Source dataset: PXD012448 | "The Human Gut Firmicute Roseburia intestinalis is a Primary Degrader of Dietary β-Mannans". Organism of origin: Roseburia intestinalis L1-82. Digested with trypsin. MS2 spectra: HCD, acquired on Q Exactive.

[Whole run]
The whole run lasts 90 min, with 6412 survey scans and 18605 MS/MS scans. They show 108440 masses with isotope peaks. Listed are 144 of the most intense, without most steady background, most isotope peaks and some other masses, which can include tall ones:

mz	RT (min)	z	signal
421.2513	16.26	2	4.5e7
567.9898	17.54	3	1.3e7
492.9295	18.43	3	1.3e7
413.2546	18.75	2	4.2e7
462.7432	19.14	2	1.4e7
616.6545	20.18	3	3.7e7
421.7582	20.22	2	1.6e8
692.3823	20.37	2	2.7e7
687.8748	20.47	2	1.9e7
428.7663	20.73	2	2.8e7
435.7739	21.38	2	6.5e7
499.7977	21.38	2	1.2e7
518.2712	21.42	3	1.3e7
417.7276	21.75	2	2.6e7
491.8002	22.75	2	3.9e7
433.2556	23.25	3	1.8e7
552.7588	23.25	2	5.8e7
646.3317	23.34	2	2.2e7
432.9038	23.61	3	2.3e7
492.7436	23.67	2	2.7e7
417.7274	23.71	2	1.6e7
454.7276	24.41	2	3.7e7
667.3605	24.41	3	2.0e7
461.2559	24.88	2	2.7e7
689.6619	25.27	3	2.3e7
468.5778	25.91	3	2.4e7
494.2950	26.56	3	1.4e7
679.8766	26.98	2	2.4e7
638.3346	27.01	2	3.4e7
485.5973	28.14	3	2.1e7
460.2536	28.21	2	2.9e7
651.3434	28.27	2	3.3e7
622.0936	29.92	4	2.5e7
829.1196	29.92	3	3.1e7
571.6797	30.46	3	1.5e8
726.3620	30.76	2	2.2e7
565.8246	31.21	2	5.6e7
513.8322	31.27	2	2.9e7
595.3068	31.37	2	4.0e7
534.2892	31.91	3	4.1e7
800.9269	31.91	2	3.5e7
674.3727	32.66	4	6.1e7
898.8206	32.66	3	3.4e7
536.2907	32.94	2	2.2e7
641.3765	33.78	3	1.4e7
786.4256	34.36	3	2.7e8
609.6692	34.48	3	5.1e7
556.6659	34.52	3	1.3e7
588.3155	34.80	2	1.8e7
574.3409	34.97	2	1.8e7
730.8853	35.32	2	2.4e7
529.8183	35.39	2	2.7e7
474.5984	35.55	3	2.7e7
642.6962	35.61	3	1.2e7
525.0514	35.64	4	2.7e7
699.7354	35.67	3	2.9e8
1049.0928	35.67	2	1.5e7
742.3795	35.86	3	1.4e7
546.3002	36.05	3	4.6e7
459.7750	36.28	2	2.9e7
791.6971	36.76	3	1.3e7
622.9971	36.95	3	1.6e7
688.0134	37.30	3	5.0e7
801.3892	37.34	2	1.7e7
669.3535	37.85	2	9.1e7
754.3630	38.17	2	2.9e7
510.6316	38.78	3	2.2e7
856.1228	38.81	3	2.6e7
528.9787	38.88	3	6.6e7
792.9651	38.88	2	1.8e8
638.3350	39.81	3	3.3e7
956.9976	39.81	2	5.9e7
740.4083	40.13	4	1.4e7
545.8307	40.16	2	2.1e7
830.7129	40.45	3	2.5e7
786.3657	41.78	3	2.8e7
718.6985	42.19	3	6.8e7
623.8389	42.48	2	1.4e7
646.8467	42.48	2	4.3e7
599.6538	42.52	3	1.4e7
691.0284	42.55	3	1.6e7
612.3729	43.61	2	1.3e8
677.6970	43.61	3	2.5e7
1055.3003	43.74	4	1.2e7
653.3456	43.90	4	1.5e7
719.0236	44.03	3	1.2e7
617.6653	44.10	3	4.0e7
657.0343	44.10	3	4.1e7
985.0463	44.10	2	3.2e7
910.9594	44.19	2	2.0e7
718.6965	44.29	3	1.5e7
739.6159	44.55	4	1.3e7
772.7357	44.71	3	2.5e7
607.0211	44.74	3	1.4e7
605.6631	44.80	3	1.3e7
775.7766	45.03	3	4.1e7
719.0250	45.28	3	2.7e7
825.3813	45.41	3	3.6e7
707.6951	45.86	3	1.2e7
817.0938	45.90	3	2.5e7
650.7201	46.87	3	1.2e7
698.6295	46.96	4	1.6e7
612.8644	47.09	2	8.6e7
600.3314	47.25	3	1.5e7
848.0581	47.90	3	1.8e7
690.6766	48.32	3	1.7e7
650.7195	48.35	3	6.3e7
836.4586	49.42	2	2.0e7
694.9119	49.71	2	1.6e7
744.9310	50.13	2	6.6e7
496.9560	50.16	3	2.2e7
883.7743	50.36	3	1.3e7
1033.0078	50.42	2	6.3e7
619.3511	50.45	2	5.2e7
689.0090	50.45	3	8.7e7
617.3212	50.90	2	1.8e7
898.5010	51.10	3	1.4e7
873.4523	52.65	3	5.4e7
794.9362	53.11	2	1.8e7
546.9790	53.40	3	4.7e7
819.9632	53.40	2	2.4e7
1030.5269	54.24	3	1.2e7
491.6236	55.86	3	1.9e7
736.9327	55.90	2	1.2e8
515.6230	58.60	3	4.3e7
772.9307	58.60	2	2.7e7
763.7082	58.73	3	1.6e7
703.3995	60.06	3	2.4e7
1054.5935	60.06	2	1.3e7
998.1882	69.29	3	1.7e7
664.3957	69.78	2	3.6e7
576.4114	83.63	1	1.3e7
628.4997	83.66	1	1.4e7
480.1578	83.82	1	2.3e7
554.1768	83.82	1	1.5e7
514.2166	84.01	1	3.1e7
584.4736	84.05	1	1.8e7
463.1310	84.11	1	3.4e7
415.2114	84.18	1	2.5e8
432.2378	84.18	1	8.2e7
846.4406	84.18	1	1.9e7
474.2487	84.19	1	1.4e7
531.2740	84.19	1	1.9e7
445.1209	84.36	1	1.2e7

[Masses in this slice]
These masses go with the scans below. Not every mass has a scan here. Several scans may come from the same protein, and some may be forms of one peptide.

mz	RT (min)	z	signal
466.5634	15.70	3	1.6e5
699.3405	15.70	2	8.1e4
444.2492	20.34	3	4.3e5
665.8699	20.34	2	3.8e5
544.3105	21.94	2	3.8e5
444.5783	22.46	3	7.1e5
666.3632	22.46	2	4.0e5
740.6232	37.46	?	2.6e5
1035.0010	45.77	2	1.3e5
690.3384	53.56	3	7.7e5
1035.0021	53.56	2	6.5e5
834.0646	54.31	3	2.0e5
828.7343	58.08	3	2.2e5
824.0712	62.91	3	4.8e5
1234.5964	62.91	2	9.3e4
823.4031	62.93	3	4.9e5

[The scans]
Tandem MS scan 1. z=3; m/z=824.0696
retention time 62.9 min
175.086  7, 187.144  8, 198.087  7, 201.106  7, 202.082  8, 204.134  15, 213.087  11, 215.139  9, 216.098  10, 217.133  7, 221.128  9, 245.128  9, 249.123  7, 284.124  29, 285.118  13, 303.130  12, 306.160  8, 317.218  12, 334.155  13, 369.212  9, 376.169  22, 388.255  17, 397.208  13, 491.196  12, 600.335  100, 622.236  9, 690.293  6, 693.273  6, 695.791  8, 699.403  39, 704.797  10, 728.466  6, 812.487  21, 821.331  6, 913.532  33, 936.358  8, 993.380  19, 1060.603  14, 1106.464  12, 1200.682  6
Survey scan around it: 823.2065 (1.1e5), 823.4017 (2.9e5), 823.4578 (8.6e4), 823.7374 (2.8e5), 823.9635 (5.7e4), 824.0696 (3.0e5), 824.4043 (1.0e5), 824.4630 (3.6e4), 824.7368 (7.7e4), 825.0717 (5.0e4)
Putative peptide: MPFMDAQDGISNTFTIVPDALGK at M+2
Chance of being right: 0.98
Close rivals: none
Interpreted peaks: y2+ 204.134, y3+ 317.218, y4+ 388.255, y6+ 600.335, y7+ 699.403, y8+ 812.487, y9+ 913.532, y10+ 1060.603, b3+ 376.169, b5+ 622.236, b6+ 693.273, b7+ 821.331, b8+ 936.358, b9+ 993.380, b10+ 1106.464, a2+ 201.106, int. TI-CO 187.144, int. NT-H2O 198.087, int. SN 202.082, int. PD 213.087, int. TI 215.139, int. NT 216.098, int. PF-CO 217.133, int. TF-CO 221.128, int. PF 245.128, int. TF 249.123, int. PDA 284.124, int. SNT-H2O 285.118, int. SNT 303.130, int. PDAL 397.208, int. PFMD 491.196, int. PFMDAQ 690.293

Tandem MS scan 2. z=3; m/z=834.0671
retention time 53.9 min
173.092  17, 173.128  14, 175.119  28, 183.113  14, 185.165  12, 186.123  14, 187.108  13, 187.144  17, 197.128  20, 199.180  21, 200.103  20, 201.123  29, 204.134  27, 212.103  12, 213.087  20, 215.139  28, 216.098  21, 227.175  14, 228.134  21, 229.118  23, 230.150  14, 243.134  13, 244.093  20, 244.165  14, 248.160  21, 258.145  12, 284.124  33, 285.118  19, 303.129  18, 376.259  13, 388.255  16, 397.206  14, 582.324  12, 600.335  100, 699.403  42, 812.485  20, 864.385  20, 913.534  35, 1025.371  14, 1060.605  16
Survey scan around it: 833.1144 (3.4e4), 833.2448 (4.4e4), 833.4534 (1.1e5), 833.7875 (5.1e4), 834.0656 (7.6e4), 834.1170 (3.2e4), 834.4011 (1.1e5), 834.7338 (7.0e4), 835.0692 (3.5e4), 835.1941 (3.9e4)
Putative peptide: M[Oxidation]PFM[Oxidation]DAQDGISNTFTIVPDALGK
Chance of being right: 0.90
Close rivals: none
Interpreted peaks: y2+ 204.134, y4+ 388.255, y6+ 600.335, y7+ 699.403, y8+ 812.485, y9+ 913.534, y10+ 1060.605, b9+ 1025.371, y2-H2O+ 186.123, y2-NH3+ 187.108, y6-H2O+ 582.324, int. GIS 258.145, int. PDA 284.124, int. SNT-H2O 285.118, int. SNT 303.129, int. PDAL 397.206

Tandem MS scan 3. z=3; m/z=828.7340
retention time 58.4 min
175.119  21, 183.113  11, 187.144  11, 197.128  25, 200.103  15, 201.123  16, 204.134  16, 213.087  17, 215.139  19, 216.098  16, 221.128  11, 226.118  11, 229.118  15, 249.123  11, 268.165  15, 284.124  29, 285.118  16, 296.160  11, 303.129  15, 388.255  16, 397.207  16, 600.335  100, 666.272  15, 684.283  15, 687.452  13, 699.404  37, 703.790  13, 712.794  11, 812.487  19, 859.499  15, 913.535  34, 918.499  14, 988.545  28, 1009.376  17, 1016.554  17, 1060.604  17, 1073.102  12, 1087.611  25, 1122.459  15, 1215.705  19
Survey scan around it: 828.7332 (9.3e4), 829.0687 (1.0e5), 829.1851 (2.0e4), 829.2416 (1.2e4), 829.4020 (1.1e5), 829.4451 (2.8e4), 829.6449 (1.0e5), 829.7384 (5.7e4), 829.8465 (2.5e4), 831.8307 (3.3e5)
Putative peptide: M[Oxidation]PFMDAQDGISNTFTIVPDALGK
Chance of being right: 0.45
Close rivals: MPFM[Oxidation]DAQDGISNTFTIVPDALGK - 0.40
Interpreted peaks for the leading candidate: y2+ 204.134, y4+ 388.255, y6+ 600.335, y7+ 699.404, y8+ 812.487, y9+ 913.535, y10+ 1060.604, b9+ 1009.376, b10+ 1122.459, int. PDA 284.124, int. SNT-H2O 285.118, int. SNT 303.129, int. PDAL 397.207

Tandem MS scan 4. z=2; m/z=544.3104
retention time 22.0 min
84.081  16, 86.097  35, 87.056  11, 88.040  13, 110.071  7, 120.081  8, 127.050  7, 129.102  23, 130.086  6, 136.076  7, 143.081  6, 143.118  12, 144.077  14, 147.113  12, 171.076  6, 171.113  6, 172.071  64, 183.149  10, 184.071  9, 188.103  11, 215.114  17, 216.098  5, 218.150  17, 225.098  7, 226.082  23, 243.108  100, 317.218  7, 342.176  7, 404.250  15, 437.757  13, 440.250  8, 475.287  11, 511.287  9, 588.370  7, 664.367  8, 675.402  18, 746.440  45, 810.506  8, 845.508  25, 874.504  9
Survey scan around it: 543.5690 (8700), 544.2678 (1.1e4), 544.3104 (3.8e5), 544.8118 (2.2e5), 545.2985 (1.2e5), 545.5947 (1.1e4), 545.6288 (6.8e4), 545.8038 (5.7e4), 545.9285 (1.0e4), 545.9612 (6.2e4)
Putative peptide: NGAVASLASVAK
Chance of being right: 0.99
Close rivals: none
Interpreted peaks: y1+ 147.113, y2+ 218.150, y3+ 317.218, y4+ 404.250, y5+ 475.287, y6+ 588.370, y7+ 675.402, y8+ 746.440, y9+ 845.508, b2+ 172.071, b3+ 243.108, b4+ 342.176, y1-H2O+ 129.102, y1-NH3+ 130.086, b3-H2O+ 225.098, b3-NH3+ 226.082, a1+ 87.056, a2+ 144.077, a3+ 215.114, int. AV-CO 143.118, int. AV 171.113, immonium K-NH3 84.081, immonium L/I 86.097

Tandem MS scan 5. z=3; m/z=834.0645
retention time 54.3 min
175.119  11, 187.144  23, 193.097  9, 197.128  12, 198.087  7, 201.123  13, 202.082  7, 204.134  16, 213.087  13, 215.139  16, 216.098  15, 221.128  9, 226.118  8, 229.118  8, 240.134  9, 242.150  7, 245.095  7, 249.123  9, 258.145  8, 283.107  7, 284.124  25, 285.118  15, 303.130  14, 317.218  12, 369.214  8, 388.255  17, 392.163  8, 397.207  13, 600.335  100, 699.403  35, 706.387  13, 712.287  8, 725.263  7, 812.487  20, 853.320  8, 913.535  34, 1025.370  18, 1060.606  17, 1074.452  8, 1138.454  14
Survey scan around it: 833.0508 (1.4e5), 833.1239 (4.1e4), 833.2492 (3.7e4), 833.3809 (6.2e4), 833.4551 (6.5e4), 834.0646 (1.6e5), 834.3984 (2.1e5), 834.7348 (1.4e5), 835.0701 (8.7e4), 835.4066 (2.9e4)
The same precursor as scan 2 and at about the same time. Shared peaks include that scan's b9+, y2+, y4+, y6+, y7+, y8+, y9+ and y10+.
Putative peptide: M[Oxidation]PFM[Oxidation]DAQDGISNTFTIVPDALGK
Chance of being right: 0.99
Close rivals: none
Interpreted peaks: y2+ 204.134, y3+ 317.218, y4+ 388.255, y6+ 600.335, y7+ 699.403, y8+ 812.487, y9+ 913.535, y10+ 1060.606, b2+ 245.095, b3+ 392.163, b6+ 725.263, b7+ 853.320, b9+ 1025.370, b10+ 1138.454, b10-CH4SO+ 1074.452, int. TI-CO 187.144, int. VP 197.128, int. NT-H2O 198.087, int. IS 201.123, int. SN 202.082, int. PD 213.087, int. TI 215.139, int. NT 216.098, int. TF-CO 221.128, int. GIS-H2O 240.134, int. ALG 242.150, int. TF 249.123, int. GIS 258.145, int. PDA 284.124, int. SNT-H2O 285.118, int. SNT 303.130, int. PDAL 397.207

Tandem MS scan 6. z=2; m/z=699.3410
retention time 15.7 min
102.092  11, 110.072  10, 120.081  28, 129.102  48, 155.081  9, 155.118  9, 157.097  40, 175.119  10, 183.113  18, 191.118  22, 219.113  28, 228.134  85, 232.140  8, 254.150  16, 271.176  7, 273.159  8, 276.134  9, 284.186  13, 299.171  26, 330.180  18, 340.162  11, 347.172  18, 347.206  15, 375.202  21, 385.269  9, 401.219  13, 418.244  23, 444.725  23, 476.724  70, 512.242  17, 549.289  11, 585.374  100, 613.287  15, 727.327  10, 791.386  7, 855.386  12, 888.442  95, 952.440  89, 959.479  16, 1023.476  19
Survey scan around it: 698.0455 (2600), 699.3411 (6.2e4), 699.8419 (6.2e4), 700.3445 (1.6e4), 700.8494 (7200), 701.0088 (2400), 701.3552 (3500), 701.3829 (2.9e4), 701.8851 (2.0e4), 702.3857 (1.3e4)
Putative peptide: GVAFAPGANPM[Oxidation]HGR
Chance of being right: 0.99
Close rivals: none
Interpreted peaks: y1+ 175.119, y2+ 232.140, y5+ 613.287, y6+ 727.327, y8+ 855.386, y9+ 952.440, y9++ 476.724, y10+ 1023.476, y10++ 512.242, b2+ 157.097, b3+ 228.134, b4+ 375.202, y5-CH4SO+ 549.289, y8-CH4SO+ 791.386, y9-CH4SO+ 888.442, y9-CH4SO++ 444.725, y10-CH4SO+ 959.479, a2+ 129.102, a4+ 347.206, int. PG 155.081, int. AF-CO 191.118, int. AF 219.113, int. PGAN 340.162, immonium H 110.072, immonium F 120.081

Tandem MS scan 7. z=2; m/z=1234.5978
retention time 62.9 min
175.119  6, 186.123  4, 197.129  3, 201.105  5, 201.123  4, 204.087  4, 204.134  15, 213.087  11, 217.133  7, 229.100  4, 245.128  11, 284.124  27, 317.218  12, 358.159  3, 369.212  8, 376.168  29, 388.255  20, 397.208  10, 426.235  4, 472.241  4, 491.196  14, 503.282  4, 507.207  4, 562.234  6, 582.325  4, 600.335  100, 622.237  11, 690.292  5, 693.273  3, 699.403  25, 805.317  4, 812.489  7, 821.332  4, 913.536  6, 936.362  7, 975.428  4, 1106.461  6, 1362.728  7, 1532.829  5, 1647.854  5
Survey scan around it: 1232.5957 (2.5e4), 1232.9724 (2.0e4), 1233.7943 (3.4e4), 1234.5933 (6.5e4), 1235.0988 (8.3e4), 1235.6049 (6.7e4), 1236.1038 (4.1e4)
Relative to scan 5, this peptide measures about 31.99 Da lighter. Shared peaks include scan 5's y2+, y3+, y4+, y6+, y7+, y8+ and y9+. Shifted by that mass: scan 5's b6+ to 693.273, b7+ to 821.332, b10+ to 1106.461.
Putative peptide: MPFMDAQDGISNTFTIVPDALGK
Chance of being right: 0.99
Close rivals: none
Interpreted peaks: y2+ 204.134, y3+ 317.218, y4+ 388.255, y5+ 503.282, y6+ 600.335, y7+ 699.403, y8+ 812.489, y9+ 913.536, y13+ 1362.728, y15+ 1532.829, y16+ 1647.854, b2+ 229.100, b3+ 376.168, b4+ 507.207, b5+ 622.237, b6+ 693.273, b7+ 821.332, b8+ 936.362, b10+ 1106.461, y2-H2O+ 186.123, y6-H2O+ 582.325, b3-H2O+ 358.159, a2+ 201.105, int. VP 197.129, int. IS 201.123, int. PD 213.087, int. PF-CO 217.133, int. PF 245.128, int. PDA 284.124, int. PDAL 397.208, int. PFMD 491.196, int. PFMDA 562.234, int. PFMDAQ 690.292

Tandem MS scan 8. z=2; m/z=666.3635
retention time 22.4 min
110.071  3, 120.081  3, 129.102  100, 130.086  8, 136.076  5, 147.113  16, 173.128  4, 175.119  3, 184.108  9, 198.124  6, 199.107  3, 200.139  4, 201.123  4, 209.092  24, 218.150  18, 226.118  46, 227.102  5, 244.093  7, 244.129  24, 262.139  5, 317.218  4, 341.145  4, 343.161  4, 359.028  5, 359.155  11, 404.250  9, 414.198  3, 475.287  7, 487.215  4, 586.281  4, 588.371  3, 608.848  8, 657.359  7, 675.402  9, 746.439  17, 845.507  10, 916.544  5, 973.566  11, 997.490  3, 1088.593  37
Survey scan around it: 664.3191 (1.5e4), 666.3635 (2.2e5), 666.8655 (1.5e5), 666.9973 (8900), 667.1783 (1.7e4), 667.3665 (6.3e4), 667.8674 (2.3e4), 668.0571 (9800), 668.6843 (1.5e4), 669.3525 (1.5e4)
Relative to scan 4, the neutral mass is about 244.11 Da heavier. Shared peaks include that scan's y2+, y3+, y4+, y5+, y6+, y7+, y8+ and y9+. Moved by the same mass: that scan's b3+ to 487.215 (b5+ here), b4+ to 586.281 (b6+ here).
Putative peptide: DKN[Deamidated]GAVASLASVAK
Chance of being right: 0.99
Close rivals: none
Interpreted peaks: y1+ 147.113, y2+ 218.150, y3+ 317.218, y4+ 404.250, y5+ 475.287, y6+ 588.371, y7+ 675.402, y8+ 746.439, y9+ 845.507, y10+ 916.544, y11+ 973.566, y12+ 1088.593, y13++ 608.848, b2+ 244.129, b3+ 359.155, b5+ 487.215, b6+ 586.281, y1-H2O+ 129.102, y1-NH3+ 130.086, y2-H2O+ 200.139, y2-NH3+ 201.123, b2-H2O+ 226.118, b2-NH3+ 227.102, b3-H2O+ 341.145, b11-H2O+ 997.490, p-H2O++ 657.359, int. N[Deamidated]GA 244.093, int. N[Deamidated]GAV 343.161

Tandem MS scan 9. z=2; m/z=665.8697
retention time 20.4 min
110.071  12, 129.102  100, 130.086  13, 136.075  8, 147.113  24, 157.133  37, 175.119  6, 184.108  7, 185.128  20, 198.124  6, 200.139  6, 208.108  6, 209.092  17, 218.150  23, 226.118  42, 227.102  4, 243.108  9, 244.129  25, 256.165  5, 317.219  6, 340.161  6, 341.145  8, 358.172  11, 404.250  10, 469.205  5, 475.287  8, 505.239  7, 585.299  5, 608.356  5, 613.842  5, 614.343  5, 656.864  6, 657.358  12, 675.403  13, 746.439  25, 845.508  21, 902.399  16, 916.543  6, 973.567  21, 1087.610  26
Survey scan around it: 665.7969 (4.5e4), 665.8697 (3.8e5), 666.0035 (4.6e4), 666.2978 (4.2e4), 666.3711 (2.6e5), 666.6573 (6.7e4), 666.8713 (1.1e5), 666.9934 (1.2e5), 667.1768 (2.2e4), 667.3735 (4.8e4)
Compared with scan 8, this peptide measures about 0.99 Da lighter. Recurring here: that scan's y3+, y4+, y5+, y7+, y8+, y9+, y10+ and y11+. Shifted by that mass, divided by the ion's charge: scan 8's b3+ to 358.172, b6+ to 585.299, y12+ to 1087.610, y13++ to 608.356.
Putative peptide: DKNGAVASLASVAK
Chance of being right: 0.99
Close rivals: none
Interpreted peaks: y1+ 147.113, y2+ 218.150, y3+ 317.219, y4+ 404.250, y5+ 475.287, y7+ 675.403, y8+ 746.439, y9+ 845.508, y10+ 916.543, y11+ 973.567, y12+ 1087.610, y13++ 608.356, b2+ 244.129, b3+ 358.172, b6+ 585.299, y1-H2O+ 129.102, y1-NH3+ 130.086, y2-H2O+ 200.139, b2-H2O+ 226.118, b2-NH3+ 227.102, b3-H2O+ 340.161, b3-NH3+ 341.145, b5-NH3+ 469.205, p-H2O++ 656.864, p-NH3++ 657.358, int. LA-CO 157.133, int. LA 185.128, int. NGA 243.108

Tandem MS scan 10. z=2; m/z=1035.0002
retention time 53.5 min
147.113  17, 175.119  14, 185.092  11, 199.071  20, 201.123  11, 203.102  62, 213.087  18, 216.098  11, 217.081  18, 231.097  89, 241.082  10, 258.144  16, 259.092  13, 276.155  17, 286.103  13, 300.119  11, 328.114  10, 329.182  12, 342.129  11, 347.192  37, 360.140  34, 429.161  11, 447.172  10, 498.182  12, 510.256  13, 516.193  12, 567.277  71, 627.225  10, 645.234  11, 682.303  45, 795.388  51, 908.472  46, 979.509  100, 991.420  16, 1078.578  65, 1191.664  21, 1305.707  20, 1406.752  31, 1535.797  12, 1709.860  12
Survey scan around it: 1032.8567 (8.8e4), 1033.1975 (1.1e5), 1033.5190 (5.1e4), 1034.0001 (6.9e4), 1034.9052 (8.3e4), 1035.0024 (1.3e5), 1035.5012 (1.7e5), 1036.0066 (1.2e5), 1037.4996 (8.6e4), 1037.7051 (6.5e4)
Putative peptide: TEESSETNLVALLDGYAEK
Chance of being right: 0.99
Close rivals: none
Interpreted peaks: y1+ 147.113, y2+ 276.155, y3+ 347.192, y4+ 510.256, y5+ 567.277, y6+ 682.303, y7+ 795.388, y8+ 908.472, y9+ 979.509, y10+ 1078.578, y11+ 1191.664, y12+ 1305.707, y13+ 1406.752, y14+ 1535.797, y16+ 1709.860, b2+ 231.097, b3+ 360.140, b4+ 447.172, b9+ 991.420, y2-H2O+ 258.144, y3-H2O+ 329.182, b2-H2O+ 213.087, b3-H2O+ 342.129, b4-H2O+ 429.161, b5-H2O+ 516.193, b6-H2O+ 645.234, a2+ 203.102, int. ES-H2O 199.071, int. TN 216.098, int. ES 217.081, int. EE-H2O 241.082, int. EE 259.092

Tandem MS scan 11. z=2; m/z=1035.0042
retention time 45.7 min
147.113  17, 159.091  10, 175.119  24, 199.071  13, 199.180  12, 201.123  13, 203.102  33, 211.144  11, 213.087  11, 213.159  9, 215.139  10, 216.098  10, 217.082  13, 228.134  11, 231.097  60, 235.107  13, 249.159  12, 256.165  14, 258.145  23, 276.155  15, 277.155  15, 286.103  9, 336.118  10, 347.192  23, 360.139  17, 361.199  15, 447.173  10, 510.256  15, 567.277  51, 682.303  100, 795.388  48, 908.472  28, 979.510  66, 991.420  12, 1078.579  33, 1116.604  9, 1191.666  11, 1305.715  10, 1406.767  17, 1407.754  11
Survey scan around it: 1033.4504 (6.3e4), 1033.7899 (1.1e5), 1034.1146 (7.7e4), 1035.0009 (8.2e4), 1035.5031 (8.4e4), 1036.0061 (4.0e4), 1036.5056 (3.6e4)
Same precursor as scan 10, but 8 min earlier. Recurring here: that scan's y5+, y6+, y7+, y8+, y9+, y10+, y11+ and y12+.
Putative peptide: TEESSETNLVALLDGYAEK
Chance of being right: 0.99
Close rivals: none
Interpreted peaks: y1+ 147.113, y2+ 276.155, y3+ 347.192, y4+ 510.256, y5+ 567.277, y6+ 682.303, y7+ 795.388, y8+ 908.472, y9+ 979.510, y10+ 1078.579, y11+ 1191.666, y12+ 1305.715, b2+ 231.097, b3+ 360.139, b4+ 447.173, b9+ 991.420, y2-H2O+ 258.145, b2-H2O+ 213.087, a2+ 203.102, int. ES-H2O 199.071, int. LV 213.159, int. TN 216.098, int. ES 217.082, int. NL 228.134, int. YA 235.107, int. DGY 336.118

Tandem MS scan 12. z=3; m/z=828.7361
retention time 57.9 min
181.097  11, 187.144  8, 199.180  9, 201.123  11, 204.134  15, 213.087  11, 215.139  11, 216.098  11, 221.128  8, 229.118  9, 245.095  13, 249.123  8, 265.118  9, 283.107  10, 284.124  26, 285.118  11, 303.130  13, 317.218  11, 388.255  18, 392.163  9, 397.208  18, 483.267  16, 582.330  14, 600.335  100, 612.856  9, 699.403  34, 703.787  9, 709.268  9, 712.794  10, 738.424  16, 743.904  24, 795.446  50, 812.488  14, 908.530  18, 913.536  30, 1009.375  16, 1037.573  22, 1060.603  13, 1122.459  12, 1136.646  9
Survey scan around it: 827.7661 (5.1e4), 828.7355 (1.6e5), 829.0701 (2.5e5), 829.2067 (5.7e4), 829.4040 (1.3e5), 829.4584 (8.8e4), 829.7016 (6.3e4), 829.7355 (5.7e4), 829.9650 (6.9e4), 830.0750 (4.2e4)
Compared with scan 5, this peptide measures about 15.99 Da lighter. The peaks in common include that scan's y2+, y3+, y4+, y6+, y7+, y8+, y9+ and y10+. Moved by the same mass: that scan's b6+ to 709.268, b9+ to 1009.375, b10+ to 1122.459.
Putative peptide: M[Oxidation]PFMDAQDGISNTFTIVPDALGK
Chance of being right: 0.98
Close rivals: none
Interpreted peaks: y2+ 204.134, y3+ 317.218, y4+ 388.255, y6+ 600.335, y7+ 699.403, y8+ 812.488, y9+ 913.536, y10+ 1060.603, b2+ 245.095, b3+ 392.163, b6+ 709.268, b9+ 1009.375, b10+ 1122.459, y6-H2O+ 582.330, b2-CH4SO+ 181.097, int. TI-CO 187.144, int. IS 201.123, int. PD 213.087, int. TI 215.139, int. NT 216.098, int. TF-CO 221.128, int. TF 249.123, int. PDA 284.124, int. SNT-H2O 285.118, int. SNT 303.130, int. PDAL 397.208

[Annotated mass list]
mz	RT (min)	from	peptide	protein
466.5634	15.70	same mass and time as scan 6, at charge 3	GVAFAPGANPM[Oxidation]HGR	pflB
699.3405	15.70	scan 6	GVAFAPGANPM[Oxidation]HGR	pflB
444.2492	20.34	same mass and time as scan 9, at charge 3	DKNGAVASLASVAK	pflB
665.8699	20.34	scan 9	DKNGAVASLASVAK	pflB
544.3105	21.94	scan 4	NGAVASLASVAK	pflB
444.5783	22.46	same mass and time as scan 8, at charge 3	DKN[Deamidated]GAVASLASVAK	pflB
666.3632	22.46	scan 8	DKN[Deamidated]GAVASLASVAK	pflB
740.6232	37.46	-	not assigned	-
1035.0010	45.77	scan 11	TEESSETNLVALLDGYAEK	pflB
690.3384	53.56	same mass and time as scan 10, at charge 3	TEESSETNLVALLDGYAEK	pflB
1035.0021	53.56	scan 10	TEESSETNLVALLDGYAEK	pflB
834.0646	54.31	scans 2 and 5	M[Oxidation]PFM[Oxidation]DAQDGISNTFTIVPDALGK	pflB
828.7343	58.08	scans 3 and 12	M[Oxidation]PFMDAQDGISNTFTIVPDALGK	pflB
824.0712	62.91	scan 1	MPFMDAQDGISNTFTIVPDALGK at M+2	pflB
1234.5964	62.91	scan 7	MPFMDAQDGISNTFTIVPDALGK	pflB
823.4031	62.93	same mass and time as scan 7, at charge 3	MPFMDAQDGISNTFTIVPDALGK	pflB

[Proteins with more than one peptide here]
- Scans 1, 2, 3, 4, 5, 6, 7, 8, 9, 10, 11 and 12: 5 peptides of Formate acetyltransferase (pflB, C7G8N9). These scans cover residues 635-704 of its 763 residues.